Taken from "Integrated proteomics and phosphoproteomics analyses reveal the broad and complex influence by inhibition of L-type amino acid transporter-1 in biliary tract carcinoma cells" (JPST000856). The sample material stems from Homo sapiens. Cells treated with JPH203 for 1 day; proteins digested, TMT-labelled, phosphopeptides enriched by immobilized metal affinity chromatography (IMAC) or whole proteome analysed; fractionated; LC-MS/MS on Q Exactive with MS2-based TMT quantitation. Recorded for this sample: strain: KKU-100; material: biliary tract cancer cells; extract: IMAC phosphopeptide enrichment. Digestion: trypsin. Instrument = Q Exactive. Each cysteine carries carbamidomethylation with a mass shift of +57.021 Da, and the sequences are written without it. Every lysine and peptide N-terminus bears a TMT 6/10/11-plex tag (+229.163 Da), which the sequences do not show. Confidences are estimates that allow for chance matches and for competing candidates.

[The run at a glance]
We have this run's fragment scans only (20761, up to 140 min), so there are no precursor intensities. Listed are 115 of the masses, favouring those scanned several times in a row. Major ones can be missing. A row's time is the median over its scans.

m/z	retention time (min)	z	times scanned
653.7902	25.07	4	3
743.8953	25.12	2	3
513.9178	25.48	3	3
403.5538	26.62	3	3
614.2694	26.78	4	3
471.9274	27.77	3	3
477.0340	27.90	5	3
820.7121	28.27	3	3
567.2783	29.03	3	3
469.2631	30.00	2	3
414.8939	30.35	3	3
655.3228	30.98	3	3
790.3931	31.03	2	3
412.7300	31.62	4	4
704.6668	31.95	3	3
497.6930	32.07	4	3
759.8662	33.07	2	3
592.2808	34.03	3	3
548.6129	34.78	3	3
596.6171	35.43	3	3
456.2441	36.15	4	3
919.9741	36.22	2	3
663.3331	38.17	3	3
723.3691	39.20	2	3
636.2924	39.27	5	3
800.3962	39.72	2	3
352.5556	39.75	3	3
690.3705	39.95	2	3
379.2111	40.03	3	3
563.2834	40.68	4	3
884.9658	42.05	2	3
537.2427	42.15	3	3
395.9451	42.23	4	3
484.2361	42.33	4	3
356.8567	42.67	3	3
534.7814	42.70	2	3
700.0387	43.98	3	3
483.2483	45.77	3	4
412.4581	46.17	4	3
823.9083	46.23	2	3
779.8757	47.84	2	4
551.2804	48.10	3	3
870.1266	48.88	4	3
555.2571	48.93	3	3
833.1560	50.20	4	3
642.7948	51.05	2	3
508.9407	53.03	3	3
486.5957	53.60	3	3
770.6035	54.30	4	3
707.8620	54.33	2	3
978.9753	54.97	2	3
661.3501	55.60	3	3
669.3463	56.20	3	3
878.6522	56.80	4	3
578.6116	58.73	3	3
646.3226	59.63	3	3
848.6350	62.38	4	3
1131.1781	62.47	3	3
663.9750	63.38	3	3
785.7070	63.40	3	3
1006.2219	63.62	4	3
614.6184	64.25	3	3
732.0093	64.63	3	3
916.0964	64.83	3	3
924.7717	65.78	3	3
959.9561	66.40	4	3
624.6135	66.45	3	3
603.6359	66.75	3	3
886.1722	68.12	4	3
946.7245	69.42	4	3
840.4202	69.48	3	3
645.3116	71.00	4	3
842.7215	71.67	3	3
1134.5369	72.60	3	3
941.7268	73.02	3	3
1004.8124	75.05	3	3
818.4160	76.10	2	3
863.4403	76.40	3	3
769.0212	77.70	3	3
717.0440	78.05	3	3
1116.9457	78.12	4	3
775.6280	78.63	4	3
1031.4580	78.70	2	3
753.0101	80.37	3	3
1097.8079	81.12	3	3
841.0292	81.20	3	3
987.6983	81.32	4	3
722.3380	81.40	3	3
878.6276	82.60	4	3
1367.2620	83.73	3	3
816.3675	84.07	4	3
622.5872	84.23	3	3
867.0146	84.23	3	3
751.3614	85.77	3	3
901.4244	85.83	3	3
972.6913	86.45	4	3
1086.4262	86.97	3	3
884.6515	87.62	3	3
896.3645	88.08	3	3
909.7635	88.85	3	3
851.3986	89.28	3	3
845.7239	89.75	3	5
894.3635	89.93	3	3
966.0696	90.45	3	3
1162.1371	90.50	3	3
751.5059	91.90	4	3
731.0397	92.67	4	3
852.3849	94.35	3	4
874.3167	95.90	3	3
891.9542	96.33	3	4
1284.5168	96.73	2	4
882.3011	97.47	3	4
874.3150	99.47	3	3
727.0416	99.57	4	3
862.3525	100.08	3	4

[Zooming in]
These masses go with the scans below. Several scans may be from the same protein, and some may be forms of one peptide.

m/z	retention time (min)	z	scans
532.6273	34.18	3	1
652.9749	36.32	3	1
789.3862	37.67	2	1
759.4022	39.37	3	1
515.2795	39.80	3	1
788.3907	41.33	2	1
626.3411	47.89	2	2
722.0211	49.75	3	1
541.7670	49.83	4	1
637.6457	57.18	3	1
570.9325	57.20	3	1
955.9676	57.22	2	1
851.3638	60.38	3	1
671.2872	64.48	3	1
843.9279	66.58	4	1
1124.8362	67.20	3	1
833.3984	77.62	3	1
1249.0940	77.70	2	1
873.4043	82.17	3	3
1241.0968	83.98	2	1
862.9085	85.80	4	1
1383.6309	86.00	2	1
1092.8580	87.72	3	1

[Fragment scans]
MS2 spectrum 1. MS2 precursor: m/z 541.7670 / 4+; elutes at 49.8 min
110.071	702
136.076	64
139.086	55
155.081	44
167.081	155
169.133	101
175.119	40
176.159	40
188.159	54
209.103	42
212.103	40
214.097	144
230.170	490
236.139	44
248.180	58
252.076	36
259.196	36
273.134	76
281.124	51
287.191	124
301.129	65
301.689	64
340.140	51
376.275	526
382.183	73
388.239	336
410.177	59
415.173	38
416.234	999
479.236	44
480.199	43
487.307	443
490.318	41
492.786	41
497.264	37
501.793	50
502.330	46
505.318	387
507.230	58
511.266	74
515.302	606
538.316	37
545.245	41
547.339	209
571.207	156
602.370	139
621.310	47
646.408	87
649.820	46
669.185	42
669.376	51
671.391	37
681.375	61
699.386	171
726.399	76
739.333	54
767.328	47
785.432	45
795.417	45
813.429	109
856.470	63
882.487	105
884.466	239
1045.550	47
Best hit: GEVPGGSAHYGGPS[Phospho]PEK
Conf.: 99%
Protein: ATP-dependent DNA helicase Q5 (RECQL5, O94762)
Annotation: imm H at 110.071, imm Y at 136.076, int(PG) at 155.081, int(AH) at 209.103, int(PGG) at 212.103, whole tag at 230.170, a1 at 259.196, int(HY-CO) at 273.134, b1 at 287.191, int(HY) at 301.129, y3++ at 301.689, y1 at 376.275, a2 at 388.239, int(HYGG) at 415.173, b2 at 416.234, a3 at 487.307, y2 at 505.318, int(PGGSAH) at 507.230, b9++ at 511.266, b3 at 515.302, y3 at 602.370, b11++ at 621.310, b12++ at 649.820, b5 at 669.376, y4-H3PO4 at 671.391, b6 at 726.399, y12-H2O++ at 739.333, a7 at 785.432, b7-H2O at 795.417, b7 at 813.429, a8 at 856.470, y7-H3PO4 at 882.487, b8 at 884.466, y8-H3PO4 at 1045.550

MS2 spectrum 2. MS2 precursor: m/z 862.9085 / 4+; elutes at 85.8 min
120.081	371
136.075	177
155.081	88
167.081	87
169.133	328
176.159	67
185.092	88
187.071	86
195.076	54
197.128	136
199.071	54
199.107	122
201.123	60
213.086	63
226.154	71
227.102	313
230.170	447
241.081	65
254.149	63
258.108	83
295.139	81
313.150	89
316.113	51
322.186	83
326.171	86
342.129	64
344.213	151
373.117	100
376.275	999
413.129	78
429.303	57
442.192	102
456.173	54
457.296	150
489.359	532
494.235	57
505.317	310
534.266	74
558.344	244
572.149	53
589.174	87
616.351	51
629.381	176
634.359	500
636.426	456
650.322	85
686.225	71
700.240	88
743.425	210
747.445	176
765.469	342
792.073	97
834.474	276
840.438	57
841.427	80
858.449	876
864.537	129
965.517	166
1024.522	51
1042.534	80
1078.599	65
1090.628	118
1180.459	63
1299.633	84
Best hit: NLTANDPSQEYVAS[Phospho]EGEEDPEVEFLK
Conf.: 80%
Other possibilities: NLTANDPSQEY[Phospho]VASEGEEDPEVEFLK (confidence 15%)
Localization is not certain.
Protein: Corepressor interacting with RBPJ 1 (CIR1, Q86X95)
Annotation (first sequence): imm F at 120.081, imm Y at 136.075, int(PS-H2O) at 167.081, int(PS) at 185.092, int(EG) at 187.071, int(PE-CO) at 199.107, int(DP) at 213.086, int(PE) at 227.102, whole tag at 230.170, int(QE) at 258.108, int(PSQ-H2O) at 295.139, int(PSQ) at 313.150, int(EGE) at 316.113, int(PEV) at 326.171, int(EDP) at 342.129, b1 at 344.213, y1 at 376.275, a2 at 429.303, int(PSQE) at 442.192, b2 at 457.296, y2 at 489.359, b3 at 558.344, b4 at 629.381, y3 at 636.426, b5 at 743.425, y4 at 765.469, b6-H2O at 840.438, b6-NH3 at 841.427, b6 at 858.449, y5 at 864.537, b8-H2O at 1024.522, b8 at 1042.534, y7 at 1090.628, b10 at 1299.633

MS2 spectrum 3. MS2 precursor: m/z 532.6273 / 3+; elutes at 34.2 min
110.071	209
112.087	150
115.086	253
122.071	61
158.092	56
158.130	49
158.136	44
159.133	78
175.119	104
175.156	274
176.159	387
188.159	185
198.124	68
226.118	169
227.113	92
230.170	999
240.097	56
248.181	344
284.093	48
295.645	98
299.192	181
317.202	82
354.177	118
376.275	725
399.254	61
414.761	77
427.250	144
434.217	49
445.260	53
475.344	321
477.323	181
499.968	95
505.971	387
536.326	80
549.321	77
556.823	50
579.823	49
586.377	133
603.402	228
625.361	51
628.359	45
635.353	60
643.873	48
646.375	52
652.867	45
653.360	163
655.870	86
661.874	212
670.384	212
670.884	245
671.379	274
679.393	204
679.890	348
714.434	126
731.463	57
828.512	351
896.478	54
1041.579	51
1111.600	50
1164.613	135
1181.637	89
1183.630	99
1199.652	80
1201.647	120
Best hit: SQS[Phospho]RPQQVK
Conf.: 90%
Other possibilities: S[Phospho]QSRPQQVK (confidence 5%)
Localization is not certain.
Protein: Prickle-like protein 1 (PRICKLE1, Q96MT3)
Annotation (first sequence): imm R-NH3 at 112.087, whole tag at 230.170, b1 at 317.202, int(PQQ) at 354.177, y1 at 376.275, y5++ at 414.761, b2-H2O at 427.250, b2 at 445.260, y2 at 475.344, prec-H3PO4+++ at 499.968, y3-NH3 at 586.377, y3 at 603.402, b4-H3PO4 at 670.384, y4-NH3 at 714.434, y4 at 731.463, y5 at 828.512

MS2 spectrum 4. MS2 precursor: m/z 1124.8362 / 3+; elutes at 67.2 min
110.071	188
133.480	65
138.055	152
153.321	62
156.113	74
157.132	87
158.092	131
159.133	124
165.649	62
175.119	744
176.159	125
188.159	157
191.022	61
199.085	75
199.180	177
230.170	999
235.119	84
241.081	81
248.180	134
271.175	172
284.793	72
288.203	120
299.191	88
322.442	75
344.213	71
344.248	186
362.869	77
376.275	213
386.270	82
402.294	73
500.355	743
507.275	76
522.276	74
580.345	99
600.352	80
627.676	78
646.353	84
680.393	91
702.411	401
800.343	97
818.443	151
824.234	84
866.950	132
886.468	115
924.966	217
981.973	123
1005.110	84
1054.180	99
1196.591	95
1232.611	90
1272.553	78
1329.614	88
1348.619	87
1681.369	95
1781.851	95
Best hit: RMENLKEEEDDDS[Phospho]STAS[Phospho]DSDVLIR
Conf.: 30%
Other possibilities: RMENLKEEEDDDSS[Phospho]TAS[Phospho]DSDVLIR (confidence 20%); RMENLKEEEDDDSST[Phospho]AS[Phospho]DSDVLIR (confidence 15%); RMENLKEEEDDDS[Phospho]S[Phospho]TASDSDVLIR (confidence 5%)
Localization is not certain.
Protein: Transmembrane protein 104 (TMEM104, Q8NE00), if the peptide is right
Annotation (first sequence): y1-NH3 at 158.092, y1 at 175.119, whole tag at 230.170, y2-NH3 at 271.175, y2 at 288.203, y5-H2O++ at 299.191, b1 at 386.270, y4 at 500.355, b3 at 646.353, b7++ at 680.393, y6 at 702.411, b10++ at 866.950, y8-H3PO4 at 886.468, b12++ at 981.973

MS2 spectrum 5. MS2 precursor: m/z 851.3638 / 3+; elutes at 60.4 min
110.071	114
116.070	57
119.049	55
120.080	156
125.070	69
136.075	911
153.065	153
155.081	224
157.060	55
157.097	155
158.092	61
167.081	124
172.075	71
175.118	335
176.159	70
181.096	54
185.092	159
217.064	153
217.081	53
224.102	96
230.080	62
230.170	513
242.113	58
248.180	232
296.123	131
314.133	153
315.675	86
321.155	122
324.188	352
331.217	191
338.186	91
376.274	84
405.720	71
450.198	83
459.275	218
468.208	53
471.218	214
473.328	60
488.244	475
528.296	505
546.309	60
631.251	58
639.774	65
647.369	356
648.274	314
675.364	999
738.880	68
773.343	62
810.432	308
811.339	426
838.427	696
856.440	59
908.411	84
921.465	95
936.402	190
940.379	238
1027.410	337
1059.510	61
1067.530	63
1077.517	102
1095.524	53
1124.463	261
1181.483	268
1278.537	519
Best hit: no confident match

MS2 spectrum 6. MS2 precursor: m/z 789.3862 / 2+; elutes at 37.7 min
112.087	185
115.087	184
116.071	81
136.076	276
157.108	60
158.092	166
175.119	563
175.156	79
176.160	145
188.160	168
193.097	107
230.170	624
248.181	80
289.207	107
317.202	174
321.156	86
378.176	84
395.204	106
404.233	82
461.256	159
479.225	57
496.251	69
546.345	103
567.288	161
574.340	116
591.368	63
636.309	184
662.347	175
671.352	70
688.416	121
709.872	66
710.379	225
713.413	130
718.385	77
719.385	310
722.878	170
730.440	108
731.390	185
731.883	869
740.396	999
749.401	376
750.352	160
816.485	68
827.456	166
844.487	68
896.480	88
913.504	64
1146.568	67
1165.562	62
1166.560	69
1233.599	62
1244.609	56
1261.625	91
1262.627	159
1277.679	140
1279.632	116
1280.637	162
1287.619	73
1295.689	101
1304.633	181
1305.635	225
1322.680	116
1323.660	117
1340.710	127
Best hit: SSGLRNS[Phospho]ATGYR
Conf.: 99%
Protein: Leucyl-cystinyl aminopeptidase (LNPEP, Q9UIQ6)
Annotation: imm R-NH3 at 112.087, imm Y at 136.076, y1-H2O at 157.108, y1-NH3 at 158.092, y1 at 175.119, whole tag at 230.170, a1 at 289.207, b1 at 317.202, y2-NH3 at 321.156, y3-NH3 at 378.176, y3 at 395.204, b2 at 404.233, b3 at 461.256, y4-NH3 at 479.225, y4 at 496.251, a4 at 546.345, y5 at 567.288, b4 at 574.340, y6-H3PO4 at 636.309, b5-NH3 at 713.413, b5 at 730.440, prec-H3PO4++ at 740.396, y7-H3PO4 at 750.352, a6 at 816.485, b6-NH3 at 827.456, b6 at 844.487, b7-H3PO4 at 913.504, b9-H2O at 1165.562, b9-H2O 13C at 1166.560

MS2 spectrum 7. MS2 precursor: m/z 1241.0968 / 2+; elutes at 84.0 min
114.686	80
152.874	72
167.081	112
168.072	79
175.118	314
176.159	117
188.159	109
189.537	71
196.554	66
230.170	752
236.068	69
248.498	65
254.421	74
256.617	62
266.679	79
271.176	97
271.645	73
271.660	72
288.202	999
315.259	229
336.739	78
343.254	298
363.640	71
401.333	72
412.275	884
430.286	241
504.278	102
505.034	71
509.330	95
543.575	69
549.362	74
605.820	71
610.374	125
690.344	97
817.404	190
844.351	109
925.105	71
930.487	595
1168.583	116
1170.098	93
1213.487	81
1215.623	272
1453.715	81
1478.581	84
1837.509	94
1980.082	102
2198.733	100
Best hit: LS[Phospho]PTPSMQDGLDLPSETDLR
Conf.: 70%
Other possibilities: LSPT[Phospho]PSMQDGLDLPSETDLR (confidence 25%)
Localization is not certain.
Protein: Cyclin-L1 (CCNL1, Q9UK58)
Annotation (first sequence): y1 at 175.118, whole tag at 230.170, y2-NH3 at 271.176, y2 at 288.202, a1 at 315.259, b1 at 343.254, b2-H3PO4 at 412.275, y4 at 504.278, b3-H3PO4 at 509.330, b4-H3PO4 at 610.374, b4-H2O at 690.344, y7 at 817.404, y8 at 930.487, b9-H3PO4 at 1168.583, y11 at 1215.623, b12-H3PO4 at 1453.715

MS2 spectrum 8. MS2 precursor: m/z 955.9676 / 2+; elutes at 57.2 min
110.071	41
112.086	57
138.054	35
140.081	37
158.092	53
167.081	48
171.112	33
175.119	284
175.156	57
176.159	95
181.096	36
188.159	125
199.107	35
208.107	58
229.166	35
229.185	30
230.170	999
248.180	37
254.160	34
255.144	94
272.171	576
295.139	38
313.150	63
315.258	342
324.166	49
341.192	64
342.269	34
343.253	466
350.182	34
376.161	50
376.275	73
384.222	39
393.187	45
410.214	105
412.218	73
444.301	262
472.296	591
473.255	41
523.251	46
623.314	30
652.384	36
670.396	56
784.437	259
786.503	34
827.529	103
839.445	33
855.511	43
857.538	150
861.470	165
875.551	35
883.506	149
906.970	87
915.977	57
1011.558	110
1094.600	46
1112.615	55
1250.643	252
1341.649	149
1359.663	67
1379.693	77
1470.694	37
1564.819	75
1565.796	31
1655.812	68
Best hit: LEPTNVQTVTCS[Phospho]PR
Conf.: 98%
Protein: Cell division control protein 6 homolog (CDC6, Q99741)
Annotation: imm R-NH3 at 112.086, y1-NH3 at 158.092, int(PT-CO) at 171.112, y1 at 175.119, int(PT-H2O) at 181.096, int(PT) at 199.107, whole tag at 230.170, y2-H2O at 254.160, y2-NH3 at 255.144, y2 at 272.171, int(PTN-H2O) at 295.139, int(PTN) at 313.150, a1 at 315.258, y3-H3PO4 at 341.192, b1 at 343.253, int(PTNV) at 412.218, a2 at 444.301, b2 at 472.296, b4-H2O at 652.384, b4 at 670.396, b5 at 784.437, a6 at 855.511, b6 at 883.506, prec-H3PO4++ at 906.970, b7 at 1011.558, b8-H2O at 1094.600, b8 at 1112.615, y12-H3PO4 at 1341.649, y13-H3PO4 at 1470.694

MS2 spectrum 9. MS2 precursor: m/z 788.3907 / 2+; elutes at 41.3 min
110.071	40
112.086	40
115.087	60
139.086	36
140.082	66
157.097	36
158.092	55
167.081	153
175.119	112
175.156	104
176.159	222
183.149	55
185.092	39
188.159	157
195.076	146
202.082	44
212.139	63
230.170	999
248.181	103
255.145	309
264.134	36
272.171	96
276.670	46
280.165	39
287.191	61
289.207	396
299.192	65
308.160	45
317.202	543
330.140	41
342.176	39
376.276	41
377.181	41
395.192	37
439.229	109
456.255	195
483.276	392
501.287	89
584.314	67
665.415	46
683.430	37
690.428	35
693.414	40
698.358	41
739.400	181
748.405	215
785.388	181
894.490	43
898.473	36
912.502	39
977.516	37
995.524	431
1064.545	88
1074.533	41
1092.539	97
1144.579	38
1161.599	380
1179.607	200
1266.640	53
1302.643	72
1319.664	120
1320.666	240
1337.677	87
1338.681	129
Best hit: SPS[Phospho]PISNQPSPR
Conf.: 98%
Protein: TGF-beta-activated kinase 1 and MAP3K7-binding protein 3 (TAB3, Q8N5C8)
Annotation: imm R-NH3 at 112.086, int(PS-CO) at 157.097, y1-NH3 at 158.092, int(PS-H2O) at 167.081, y1 at 175.119, int(PS) at 185.092, int(SN) at 202.082, whole tag at 230.170, y2-NH3 at 255.145, y2 at 272.171, a1 at 289.207, b1 at 317.202, int(SNQ) at 330.140, y3-NH3 at 342.176, y4-NH3 at 439.229, y4 at 456.255, b3-H3PO4 at 483.276, y5 at 584.314, b5-H3PO4 at 693.414, y6 at 698.358, prec-H3PO4++ at 739.400, y7 at 785.388, b7-H3PO4 at 894.490, y8 at 898.473, y9-H2O at 977.516, y9 at 995.524, y10-H3PO4 at 1064.545, y11-H3PO4 at 1161.599

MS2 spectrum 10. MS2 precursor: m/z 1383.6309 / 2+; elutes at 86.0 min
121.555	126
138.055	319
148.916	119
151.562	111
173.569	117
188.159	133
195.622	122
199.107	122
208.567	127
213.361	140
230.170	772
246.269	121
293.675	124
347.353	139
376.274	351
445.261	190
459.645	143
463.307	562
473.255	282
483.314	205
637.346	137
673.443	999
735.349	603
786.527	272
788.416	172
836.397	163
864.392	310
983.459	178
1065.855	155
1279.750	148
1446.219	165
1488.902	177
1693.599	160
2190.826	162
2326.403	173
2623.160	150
Best hit: GGEFDEFVNDDT[Phospho]DDDLPISK
Conf.: 90%
Protein: RNA polymerase-associated protein CTR9 homolog (CTR9, Q6PD62)
Annotation: whole tag at 230.170, y1 at 376.274, a3 at 445.261, y2 at 463.307, b3 at 473.255, y4 at 673.443, b5 at 735.349, y5 at 786.527, a6 at 836.397, b6 at 864.392

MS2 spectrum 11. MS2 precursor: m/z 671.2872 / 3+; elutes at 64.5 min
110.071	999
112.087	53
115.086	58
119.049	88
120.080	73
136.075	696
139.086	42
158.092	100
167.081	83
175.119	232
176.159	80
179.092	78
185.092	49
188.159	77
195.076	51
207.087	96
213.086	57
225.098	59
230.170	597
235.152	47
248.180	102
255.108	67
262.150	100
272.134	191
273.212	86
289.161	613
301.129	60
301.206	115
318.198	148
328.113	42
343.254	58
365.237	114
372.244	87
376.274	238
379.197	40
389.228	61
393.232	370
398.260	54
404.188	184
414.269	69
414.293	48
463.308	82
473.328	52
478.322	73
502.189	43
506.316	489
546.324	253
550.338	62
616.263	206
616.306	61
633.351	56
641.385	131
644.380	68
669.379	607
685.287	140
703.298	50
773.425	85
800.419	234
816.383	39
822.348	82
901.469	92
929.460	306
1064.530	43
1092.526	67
Best hit: YLYMEYHS[Phospho]PDDNR
Conf.: 98%
Protein: TGF-beta-activated kinase 1 and MAP3K7-binding protein 3 (TAB3, Q8N5C8)
Annotation: imm H at 110.071, imm R-NH3 at 112.087, imm Y at 136.075, y1-NH3 at 158.092, y1 at 175.119, int(PD-CO) at 185.092, int(PD) at 213.086, whole tag at 230.170, y2-NH3 at 272.134, y2 at 289.161, int(YH) at 301.129, int(PDD) at 328.113, a1 at 365.237, b1 at 393.232, y3 at 404.188, a2 at 478.322, y4-NH3 at 502.189, b2 at 506.316, y5 at 616.263, a3 at 641.385, b3 at 669.379, y6-H3PO4 at 685.287, b4 at 800.419, y7-H3PO4 at 822.348, a5 at 901.469, b5 at 929.460, a6 at 1064.530, b6 at 1092.526

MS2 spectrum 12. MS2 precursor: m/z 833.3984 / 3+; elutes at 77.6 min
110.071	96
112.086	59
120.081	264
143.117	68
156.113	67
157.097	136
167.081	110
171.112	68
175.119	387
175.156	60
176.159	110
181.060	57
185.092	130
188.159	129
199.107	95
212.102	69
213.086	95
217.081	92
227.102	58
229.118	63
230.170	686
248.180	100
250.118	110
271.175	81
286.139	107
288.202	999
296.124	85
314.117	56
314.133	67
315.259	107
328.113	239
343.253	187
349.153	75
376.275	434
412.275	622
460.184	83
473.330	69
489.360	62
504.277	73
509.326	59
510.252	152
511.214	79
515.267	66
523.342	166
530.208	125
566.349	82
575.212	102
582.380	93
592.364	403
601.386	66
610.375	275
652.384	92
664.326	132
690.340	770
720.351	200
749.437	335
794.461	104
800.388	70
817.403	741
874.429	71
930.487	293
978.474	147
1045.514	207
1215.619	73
Best hit: LS[Phospho]PTPSM[Oxidation]QDGLDLPSETDLR selected as M+1
Conf.: 99%
Protein: Cyclin-L1 (CCNL1, Q9UK58)
Annotation: imm R-NH3 at 112.086, int(GL-CO) at 143.117, int(PS-CO) at 157.097, int(PS-H2O) at 167.081, int(GL) at 171.112, y1 at 175.119, int(PS) at 185.092, int(PT) at 199.107, int(SE) at 217.081, int(LD) at 229.118, whole tag at 230.170, y2-NH3 at 271.175, int(TPS) at 286.139, y2 at 288.202, int(PSE-H2O) at 296.124, int(PSE) at 314.133, a1 at 315.259, b1 at 343.253, b2-H3PO4 at 412.275, int(PSM[Oxidation]Q) at 460.184, y4 at 504.277, b3-H3PO4 at 509.326, b2 at 510.252, int(PSETD) at 530.208, int(PSM[Oxidation]QD) at 575.212, b4-H3PO4 at 610.375, b4-H2O at 690.340, y6 at 720.351, b6-H3PO4 at 794.461, y7 at 817.403, b6-H2O at 874.429, y8 at 930.487, y9 at 1045.514, y11 at 1215.619

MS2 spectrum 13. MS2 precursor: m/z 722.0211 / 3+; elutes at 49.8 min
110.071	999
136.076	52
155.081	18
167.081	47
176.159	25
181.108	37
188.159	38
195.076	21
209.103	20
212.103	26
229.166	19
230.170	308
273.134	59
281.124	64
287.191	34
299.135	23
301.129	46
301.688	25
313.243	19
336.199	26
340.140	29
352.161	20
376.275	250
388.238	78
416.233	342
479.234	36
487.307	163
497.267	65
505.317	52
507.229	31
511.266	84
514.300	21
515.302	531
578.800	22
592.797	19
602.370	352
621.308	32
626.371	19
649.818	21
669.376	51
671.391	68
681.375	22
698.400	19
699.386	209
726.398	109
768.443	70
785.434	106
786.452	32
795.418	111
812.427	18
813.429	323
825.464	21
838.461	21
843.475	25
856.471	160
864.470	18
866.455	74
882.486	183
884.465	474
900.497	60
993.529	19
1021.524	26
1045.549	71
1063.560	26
Same neutral mass as scan 1, in a different charge state and at about the same time. Shared peaks include that scan's b8, b9++, b11++, b12++, y1, y2, y3 and y3++.
Best hit: GEVPGGSAHYGGPS[Phospho]PEK
Conf.: 99%
Protein: ATP-dependent DNA helicase Q5 (RECQL5, O94762)
Annotation: imm H at 110.071, imm Y at 136.076, int(PG) at 155.081, int(AH-CO) at 181.108, int(AH) at 209.103, int(PGG) at 212.103, whole tag at 230.170, int(HY-CO) at 273.134, b1 at 287.191, int(PGGS) at 299.135, int(HY) at 301.129, y3++ at 301.688, y4-H3PO4++ at 336.199, y1 at 376.275, a2 at 388.238, b2 at 416.233, a3 at 487.307, y2 at 505.317, int(PGGSAH) at 507.229, b9++ at 511.266, b3 at 515.302, b10++ at 592.797, y3 at 602.370, b11++ at 621.308, b12++ at 649.818, b5 at 669.376, y4-H3PO4 at 671.391, a6 at 698.400, b6 at 726.398, y5-H3PO4 at 768.443, a7 at 785.434, b7-H2O at 795.418, b7 at 813.429, y6-H3PO4 at 825.464, a8 at 856.471, b8-H2O at 866.455, y7-H3PO4 at 882.486, b8 at 884.465, a9 at 993.529, b9 at 1021.524, y8-H3PO4 at 1045.549

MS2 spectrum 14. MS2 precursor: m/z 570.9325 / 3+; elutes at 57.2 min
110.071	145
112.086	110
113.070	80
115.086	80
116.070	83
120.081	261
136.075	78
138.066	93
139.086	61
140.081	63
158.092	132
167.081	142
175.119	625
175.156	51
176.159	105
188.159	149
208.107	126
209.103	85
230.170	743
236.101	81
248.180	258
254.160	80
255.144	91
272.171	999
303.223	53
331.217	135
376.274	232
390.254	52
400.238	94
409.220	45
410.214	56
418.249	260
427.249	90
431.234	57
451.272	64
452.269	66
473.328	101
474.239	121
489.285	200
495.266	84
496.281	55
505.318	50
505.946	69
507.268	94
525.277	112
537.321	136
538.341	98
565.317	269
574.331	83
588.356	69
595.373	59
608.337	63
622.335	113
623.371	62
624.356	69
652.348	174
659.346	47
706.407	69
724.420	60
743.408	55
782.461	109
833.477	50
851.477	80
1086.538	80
Best hit: TSFSLS[Phospho]RPSS[Phospho]PR
Conf.: 80%
Other possibilities: TSFSLS[Phospho]RPS[Phospho]SPR (confidence 10%); TSFSLSRPS[Phospho]S[Phospho]PR (confidence 5%)
Localization is not certain.
Protein: RNA exonuclease 1 homolog (REXO1, Q8N1G1)
Annotation (first sequence): imm R-NH3 at 112.086, imm F at 120.081, y1-NH3 at 158.092, y1 at 175.119, whole tag at 230.170, y2-H2O at 254.160, y2-NH3 at 255.144, y2 at 272.171, a1 at 303.223, b1 at 331.217, a2 at 390.254, b2-H2O at 400.238, b2 at 418.249, y5-H3PO4 at 525.277, a3 at 537.321, b3 at 565.317, a4 at 624.356, b4 at 652.348

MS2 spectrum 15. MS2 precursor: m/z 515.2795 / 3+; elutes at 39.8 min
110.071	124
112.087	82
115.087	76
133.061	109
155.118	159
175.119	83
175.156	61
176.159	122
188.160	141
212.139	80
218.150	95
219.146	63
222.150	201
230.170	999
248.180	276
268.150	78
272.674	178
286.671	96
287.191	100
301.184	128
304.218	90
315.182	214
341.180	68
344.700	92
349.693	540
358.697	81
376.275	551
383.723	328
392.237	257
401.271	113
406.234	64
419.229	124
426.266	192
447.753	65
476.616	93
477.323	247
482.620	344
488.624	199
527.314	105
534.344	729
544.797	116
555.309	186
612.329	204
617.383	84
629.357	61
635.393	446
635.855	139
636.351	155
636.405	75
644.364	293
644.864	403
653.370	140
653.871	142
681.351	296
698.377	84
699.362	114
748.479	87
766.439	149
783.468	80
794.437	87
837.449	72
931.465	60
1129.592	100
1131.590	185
Best hit: GREGS[Phospho]LTGTK
Conf.: 99%
Protein: Brefeldin A-inhibited guanine nucleotide-exchange protein 1 (ARFGEF1, Q9Y6D6)
Annotation: imm R-NH3 at 112.087, b2++ at 222.150, whole tag at 230.170, b3++ at 286.671, b1 at 287.191, b4++ at 315.182, b5-H3PO4++ at 349.693, y1 at 376.275, b6-H3PO4++ at 406.234, b2-NH3 at 426.266, y2 at 477.323, prec-H3PO4+++ at 482.620, y3 at 534.344, b3-NH3 at 555.309, b4-NH3 at 612.329, y4-H2O at 617.383, b4 at 629.357, y4 at 635.393, b5-H3PO4 at 698.377, y5 at 748.479

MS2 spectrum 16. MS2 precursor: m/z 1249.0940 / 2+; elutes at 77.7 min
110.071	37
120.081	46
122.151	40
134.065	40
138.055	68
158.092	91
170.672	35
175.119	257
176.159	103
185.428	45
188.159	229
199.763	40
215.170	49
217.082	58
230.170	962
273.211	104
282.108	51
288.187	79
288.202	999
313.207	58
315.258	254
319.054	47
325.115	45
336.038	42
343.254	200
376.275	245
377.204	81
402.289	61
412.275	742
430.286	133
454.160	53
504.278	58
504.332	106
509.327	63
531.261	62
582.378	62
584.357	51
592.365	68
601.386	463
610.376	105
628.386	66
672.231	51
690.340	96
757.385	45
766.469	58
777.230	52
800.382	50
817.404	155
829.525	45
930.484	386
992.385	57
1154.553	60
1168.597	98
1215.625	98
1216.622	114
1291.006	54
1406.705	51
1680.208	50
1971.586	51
Best hit: LSPTPS[Phospho]M[Oxidation]QDGLDLPSETDLR
Conf.: 45%
Other possibilities: LS[Phospho]PTPSM[Oxidation]QDGLDLPSETDLR (confidence 30%); LSPT[Phospho]PSM[Oxidation]QDGLDLPSETDLR (confidence 10%)
Localization is not certain.
Protein: Cyclin-L1 (CCNL1, Q9UK58)
Annotation (first sequence): y1-NH3 at 158.092, y1 at 175.119, int(SE) at 217.082, whole tag at 230.170, y2 at 288.202, a1 at 315.258, b1 at 343.254, a2 at 402.289, b2-H2O at 412.275, b2 at 430.286, y4 at 504.278, b3-H2O at 509.327, b4-H2O at 610.376, b4 at 628.386, y7-NH3 at 800.382, y7 at 817.404, y8 at 930.484, y11 at 1215.625, y11 13C at 1216.622

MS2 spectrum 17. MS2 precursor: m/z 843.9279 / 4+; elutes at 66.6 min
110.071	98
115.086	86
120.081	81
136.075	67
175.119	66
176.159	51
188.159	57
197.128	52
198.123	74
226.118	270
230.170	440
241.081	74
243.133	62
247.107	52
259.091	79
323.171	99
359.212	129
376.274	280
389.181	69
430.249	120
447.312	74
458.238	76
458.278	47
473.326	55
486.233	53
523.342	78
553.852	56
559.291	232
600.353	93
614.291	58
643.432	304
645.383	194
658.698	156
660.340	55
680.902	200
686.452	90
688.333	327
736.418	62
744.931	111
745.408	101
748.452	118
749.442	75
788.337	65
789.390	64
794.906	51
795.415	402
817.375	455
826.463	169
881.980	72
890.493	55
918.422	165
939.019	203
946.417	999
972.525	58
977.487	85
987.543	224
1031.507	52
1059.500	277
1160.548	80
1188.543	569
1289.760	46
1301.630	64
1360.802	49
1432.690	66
Best hit: EAEEEELEIPPQYQAGGS[Phospho]GIHRPVAK
Conf.: 99%
Protein: RRP12-like protein (RRP12, Q5JTH9)
Annotation: imm H at 110.071, imm Y at 136.075, int(PV) at 197.128, int(PQ-CO) at 198.123, int(PQ) at 226.118, whole tag at 230.170, int(EE-H2O) at 241.081, int(EL) at 243.133, int(EE) at 259.091, int(PPQ) at 323.171, b1 at 359.212, y1 at 376.274, int(PQY) at 389.181, b2 at 430.249, y2 at 447.312, int(PPQY) at 486.233, y8++ at 553.852, b3 at 559.291, int(PPQYQ) at 614.291, y4 at 643.432, y11-H3PO4++ at 645.383, a4 at 660.340, y12-H3PO4++ at 680.902, b4 at 688.333, y13-H3PO4++ at 744.931, b5 at 817.375, y14-H3PO4++ at 826.463, y15-H3PO4++ at 890.493, a6 at 918.422, y16-H3PO4++ at 939.019, b6 at 946.417, y17-H3PO4++ at 987.543, a7 at 1031.507, b7 at 1059.500, a8 at 1160.548, b8 at 1188.543, y11-H3PO4 at 1289.760, b9 at 1301.630, y12-H3PO4 at 1360.802

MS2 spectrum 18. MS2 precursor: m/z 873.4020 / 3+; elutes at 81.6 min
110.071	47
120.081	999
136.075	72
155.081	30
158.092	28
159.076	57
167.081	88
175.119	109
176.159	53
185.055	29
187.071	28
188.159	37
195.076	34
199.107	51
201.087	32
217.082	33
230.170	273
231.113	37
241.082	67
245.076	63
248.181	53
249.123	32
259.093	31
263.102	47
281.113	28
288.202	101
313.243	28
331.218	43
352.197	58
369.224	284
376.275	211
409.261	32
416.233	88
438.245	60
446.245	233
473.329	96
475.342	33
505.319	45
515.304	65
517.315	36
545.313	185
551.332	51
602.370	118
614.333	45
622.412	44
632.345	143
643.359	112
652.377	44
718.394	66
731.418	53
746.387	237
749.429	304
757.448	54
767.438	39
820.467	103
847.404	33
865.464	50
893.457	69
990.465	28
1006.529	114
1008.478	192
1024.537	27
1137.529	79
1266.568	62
Best hit: TDVSNFDEEFTGEAPTLS[Phospho]PPR
Conf.: 99%
Protein: Serine/threonine-protein kinase N1 (PKN1, Q16512)
Annotation: imm F at 120.081, y1-NH3 at 158.092, int(TG) at 159.076, y1 at 175.119, int(GE) at 187.071, int(PT) at 199.107, int(EA) at 201.087, int(DE-CO) at 217.082, whole tag at 230.170, int(FT-H2O) at 231.113, int(EE-H2O) at 241.082, int(DE) at 245.076, int(FT) at 249.123, int(EE) at 259.093, int(FD) at 263.102, b1 at 331.218, y3-NH3 at 352.197, y3 at 369.224, y4-H3PO4 at 438.245, b2 at 446.245, a3 at 517.315, b3 at 545.313, y5-H3PO4 at 551.332, b4-H2O at 614.333, b4 at 632.345, y6-H3PO4 at 652.377, a5 at 718.394, b5 at 746.387, y7-H3PO4 at 749.429, y8-H3PO4 at 820.467, y7 at 847.404, a6 at 865.464, b6 at 893.457, b7-H2O at 990.465, y10-H3PO4 at 1006.529, b7 at 1008.478, b8 at 1137.529, b9 at 1266.568

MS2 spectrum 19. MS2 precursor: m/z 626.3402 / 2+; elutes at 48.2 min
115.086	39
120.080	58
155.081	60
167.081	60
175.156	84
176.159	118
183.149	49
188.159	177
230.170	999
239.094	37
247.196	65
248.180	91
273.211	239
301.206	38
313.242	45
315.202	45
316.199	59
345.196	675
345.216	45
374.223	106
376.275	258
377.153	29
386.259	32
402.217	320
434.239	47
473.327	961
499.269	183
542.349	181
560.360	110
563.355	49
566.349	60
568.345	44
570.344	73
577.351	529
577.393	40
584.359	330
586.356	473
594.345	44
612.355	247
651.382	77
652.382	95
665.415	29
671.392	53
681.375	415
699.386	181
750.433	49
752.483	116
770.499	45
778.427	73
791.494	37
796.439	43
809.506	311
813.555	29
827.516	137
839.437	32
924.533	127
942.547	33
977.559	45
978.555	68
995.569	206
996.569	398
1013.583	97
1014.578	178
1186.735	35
Best hit: DGPIS[Phospho]PK
Conf.: 99%
Protein: PH-interacting protein (PHIP, Q8WWQ0)
Annotation: int(GP) at 155.081, whole tag at 230.170, b1 at 345.196, a2 at 374.223, y1 at 376.275, b2 at 402.217, y2 at 473.327, b3 at 499.269, y3-H3PO4 at 542.349, prec-H3PO4++ at 577.351, a4 at 584.359, b4-H2O at 594.345, b4 at 612.355, b5-H3PO4 at 681.375, y5-H3PO4 at 752.483, b6-H3PO4 at 778.427, y6-H3PO4 at 809.506

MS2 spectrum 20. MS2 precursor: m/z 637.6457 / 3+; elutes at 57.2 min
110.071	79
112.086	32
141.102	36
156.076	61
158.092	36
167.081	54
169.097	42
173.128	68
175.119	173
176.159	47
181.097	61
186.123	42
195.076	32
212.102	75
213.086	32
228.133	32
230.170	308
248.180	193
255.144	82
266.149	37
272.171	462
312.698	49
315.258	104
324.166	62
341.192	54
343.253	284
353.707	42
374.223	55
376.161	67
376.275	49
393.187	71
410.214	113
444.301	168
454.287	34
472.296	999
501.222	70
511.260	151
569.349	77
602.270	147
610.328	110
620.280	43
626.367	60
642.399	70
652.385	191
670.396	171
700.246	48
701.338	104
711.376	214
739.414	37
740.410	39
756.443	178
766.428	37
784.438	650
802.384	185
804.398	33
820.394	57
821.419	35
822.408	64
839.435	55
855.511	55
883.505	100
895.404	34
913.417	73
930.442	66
Same neutral mass as scan 8, at another charge and at about the same time. Recurring here: that scan's b1, b2, b4, b5, b6, y1 and y2.
Best hit: LEPTNVQTVTCS[Phospho]PR
Conf.: 99%
Protein: Cell division control protein 6 homolog (CDC6, Q99741)
Annotation: imm R-NH3 at 112.086, y1-NH3 at 158.092, y1 at 175.119, int(VQ) at 228.133, whole tag at 230.170, y2-NH3 at 255.144, y2 at 272.171, a1 at 315.258, y3-H3PO4 at 341.192, b1 at 343.253, a2 at 444.301, b2-H2O at 454.287, b2 at 472.296, y4-H3PO4 at 501.222, b3 at 569.349, y5-H3PO4 at 602.270, a4 at 642.399, b4-H2O at 652.385, b4 at 670.396, y5 at 700.246, y6-H3PO4 at 701.338, a5 at 756.443, b5-H2O at 766.428, b5 at 784.438, y7-H3PO4 at 802.384, a6 at 855.511, b6 at 883.505, y8-H3PO4 at 930.442

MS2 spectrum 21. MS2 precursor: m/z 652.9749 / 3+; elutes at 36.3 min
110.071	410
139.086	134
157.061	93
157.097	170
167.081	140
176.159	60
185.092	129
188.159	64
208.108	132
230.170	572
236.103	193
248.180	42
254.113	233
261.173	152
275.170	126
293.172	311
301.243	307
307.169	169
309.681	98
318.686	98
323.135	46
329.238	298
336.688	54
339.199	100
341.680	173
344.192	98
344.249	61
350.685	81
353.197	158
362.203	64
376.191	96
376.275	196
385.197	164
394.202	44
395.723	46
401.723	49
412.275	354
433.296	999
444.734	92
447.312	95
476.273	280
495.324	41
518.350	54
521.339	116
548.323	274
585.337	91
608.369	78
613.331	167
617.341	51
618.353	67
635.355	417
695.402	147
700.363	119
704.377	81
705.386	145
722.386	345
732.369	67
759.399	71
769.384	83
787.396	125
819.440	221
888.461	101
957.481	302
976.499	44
Best hit: VM[Oxidation]HSSPSS[Phospho]PSSDGK
Conf.: 95%
Protein: Oxysterol-binding protein 2 (OSBP2, Q969R2)
Annotation: imm H at 110.071, int(SP-CO) at 157.097, int(SP-H2O) at 167.081, int(SP) at 185.092, whole tag at 230.170, a1 at 301.243, b3++ at 307.169, b1 at 329.238, b4-H2O++ at 341.680, b4++ at 350.685, y1 at 376.275, b5-H2O++ at 385.197, b5++ at 394.202, b2-CH4SO at 412.275, y2 at 433.296, y7-H3PO4++ at 444.734, b2 at 476.273, y3 at 548.323, a3 at 585.337, b3 at 613.331, y4-H2O at 617.341, y4 at 635.355, b4 at 700.363, y5-H2O at 704.377, y5 at 722.386, a5 at 759.399, b5-H2O at 769.384, b5 at 787.396, y6 at 819.440, y7-H3PO4 at 888.461

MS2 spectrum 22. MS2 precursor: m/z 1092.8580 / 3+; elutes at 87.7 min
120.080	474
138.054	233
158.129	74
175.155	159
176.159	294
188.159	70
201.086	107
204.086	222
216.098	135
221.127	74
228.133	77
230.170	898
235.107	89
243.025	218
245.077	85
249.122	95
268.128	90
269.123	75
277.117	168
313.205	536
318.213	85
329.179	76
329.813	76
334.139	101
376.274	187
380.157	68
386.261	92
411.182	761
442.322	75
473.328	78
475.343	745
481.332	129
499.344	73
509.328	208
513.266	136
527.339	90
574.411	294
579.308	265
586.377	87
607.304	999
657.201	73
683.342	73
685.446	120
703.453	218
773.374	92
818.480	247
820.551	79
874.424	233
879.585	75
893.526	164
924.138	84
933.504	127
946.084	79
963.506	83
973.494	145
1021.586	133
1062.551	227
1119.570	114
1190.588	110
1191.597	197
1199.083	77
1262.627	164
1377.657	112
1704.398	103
Best hit: T[Phospho]PVPSTVQANTFEFADAEEDDEVKV
Conf.: 99%
Protein: Cdc42 effector protein 1 (CDC42EP1, Q00587)
Annotation: imm F at 120.080, int(AE) at 201.086, int(NT) at 216.098, int(TF-CO) at 221.127, int(VQ) at 228.133, whole tag at 230.170, int(ED) at 245.077, int(TF) at 249.122, int(FE) at 277.117, int(TVQ) at 329.179, int(FAD) at 334.139, b1 at 411.182, y2 at 475.343, b3-H3PO4 at 509.328, int(PSTVQ) at 513.266, y3 at 574.411, a3 at 579.308, int(EVK) at 586.377, b3 at 607.304, y4-H2O at 685.446, y4 at 703.453, b5-H2O at 773.374, y5 at 818.480, b6-H2O at 874.424, b7-H3PO4 at 893.526, y6 at 933.504, b7-H2O at 973.494, b8-H3PO4 at 1021.586, y7 at 1062.551, b8 at 1119.570, b9 at 1190.588, y8 at 1191.597, y9 at 1262.627, y10 at 1377.657

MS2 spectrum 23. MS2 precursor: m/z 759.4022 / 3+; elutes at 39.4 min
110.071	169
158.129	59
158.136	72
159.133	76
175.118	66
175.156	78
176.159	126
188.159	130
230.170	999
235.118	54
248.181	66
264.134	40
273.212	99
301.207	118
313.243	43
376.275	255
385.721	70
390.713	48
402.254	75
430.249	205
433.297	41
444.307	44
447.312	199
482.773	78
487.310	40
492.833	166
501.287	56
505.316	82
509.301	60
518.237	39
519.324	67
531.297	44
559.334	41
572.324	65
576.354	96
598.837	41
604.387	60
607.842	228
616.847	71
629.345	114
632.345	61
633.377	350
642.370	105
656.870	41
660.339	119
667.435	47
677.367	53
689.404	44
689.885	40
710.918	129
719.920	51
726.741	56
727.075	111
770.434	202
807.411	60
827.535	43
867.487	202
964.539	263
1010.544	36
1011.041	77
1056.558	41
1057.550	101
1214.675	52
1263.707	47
Best hit: AETEKQS[Phospho]PPHGEAK
Conf.: 99%
Protein: Brefeldin A-inhibited guanine nucleotide-exchange protein 1 (ARFGEF1, Q9Y6D6)
Annotation: imm H at 110.071, whole tag at 230.170, int(PH) at 235.118, a1 at 273.212, b1 at 301.207, y1 at 376.275, y5++ at 385.721, a2 at 402.254, b2 at 430.249, y2 at 447.312, y7++ at 482.773, int(EK) at 487.310, b5++ at 509.301, int(PPHGE) at 518.237, b3 at 531.297, y3 at 576.354, b7-H3PO4++ at 607.842, a4 at 632.345, y4 at 633.377, b4 at 660.339, prec-H3PO4+++ at 726.741, prec-H3PO4+++ 13C at 727.075, y5 at 770.434, y6 at 867.487, y7 at 964.539, b7-H3PO4 at 1214.675

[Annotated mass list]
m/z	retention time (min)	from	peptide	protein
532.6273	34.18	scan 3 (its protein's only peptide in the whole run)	SQS[Phospho]RPQQVK (site uncertain)	PRICKLE1 (rests on one peptide)
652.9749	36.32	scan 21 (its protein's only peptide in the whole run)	VM[Oxidation]HSSPSS[Phospho]PSSDGK	OSBP2 (rests on one peptide)
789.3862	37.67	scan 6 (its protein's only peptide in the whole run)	SSGLRNS[Phospho]ATGYR	LNPEP (rests on one peptide)
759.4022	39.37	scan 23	AETEKQS[Phospho]PPHGEAK	ARFGEF1
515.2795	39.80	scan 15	GREGS[Phospho]LTGTK	ARFGEF1
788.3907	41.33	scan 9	SPS[Phospho]PISNQPSPR	TAB3
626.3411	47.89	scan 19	DGPIS[Phospho]PK	PHIP
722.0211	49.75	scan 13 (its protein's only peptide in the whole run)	GEVPGGSAHYGGPS[Phospho]PEK	RECQL5 (rests on one peptide)
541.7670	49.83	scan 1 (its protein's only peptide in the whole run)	GEVPGGSAHYGGPS[Phospho]PEK	RECQL5 (rests on one peptide)
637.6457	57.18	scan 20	LEPTNVQTVTCS[Phospho]PR	CDC6
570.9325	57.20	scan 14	TSFSLS[Phospho]RPSS[Phospho]PR (site uncertain)	REXO1
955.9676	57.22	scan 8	LEPTNVQTVTCS[Phospho]PR	CDC6
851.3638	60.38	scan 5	unlabelled	-
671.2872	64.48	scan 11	YLYMEYHS[Phospho]PDDNR	TAB3
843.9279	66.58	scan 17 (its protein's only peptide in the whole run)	EAEEEELEIPPQYQAGGS[Phospho]GIHRPVAK	RRP12 (rests on one peptide)
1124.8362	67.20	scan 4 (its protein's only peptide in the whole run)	RMENLKEEEDDDS[Phospho]STAS[Phospho]DSDVLIR (only a guess)	TMEM104, if the peptide is right (rests on one peptide)
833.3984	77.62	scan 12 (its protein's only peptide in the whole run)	LS[Phospho]PTPSM[Oxidation]QDGLDLPSETDLR selected as M+1	CCNL1 (rests on one peptide)
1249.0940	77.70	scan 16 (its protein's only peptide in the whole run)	LSPTPS[Phospho]M[Oxidation]QDGLDLPSETDLR (site uncertain)	CCNL1 (rests on one peptide)
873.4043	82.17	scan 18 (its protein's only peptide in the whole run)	TDVSNFDEEFTGEAPTLS[Phospho]PPR	PKN1 (rests on one peptide)
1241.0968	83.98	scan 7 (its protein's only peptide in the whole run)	LS[Phospho]PTPSMQDGLDLPSETDLR (site uncertain)	CCNL1 (rests on one peptide)
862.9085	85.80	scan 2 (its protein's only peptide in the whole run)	NLTANDPSQEYVAS[Phospho]EGEEDPEVEFLK (site uncertain)	CIR1 (rests on one peptide)
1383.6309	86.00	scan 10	GGEFDEFVNDDT[Phospho]DDDLPISK	CTR9
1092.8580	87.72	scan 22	T[Phospho]PVPSTVQANTFEFADAEEDDEVKV	CDC42EP1

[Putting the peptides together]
- Scans 9 and 11: 2 peptides of TGF-beta-activated kinase 1 and MAP3K7-binding protein 3 (TAB3, Q8N5C8). These scans cover residues 53-65 and 383-394 of its 712 residues.
- Scans 15 and 23: 2 peptides of Brefeldin A-inhibited guanine nucleotide-exchange protein 1 (ARFGEF1, Q9Y6D6). These scans cover residues 46-59 and 1075-1084 of its 1849 residues.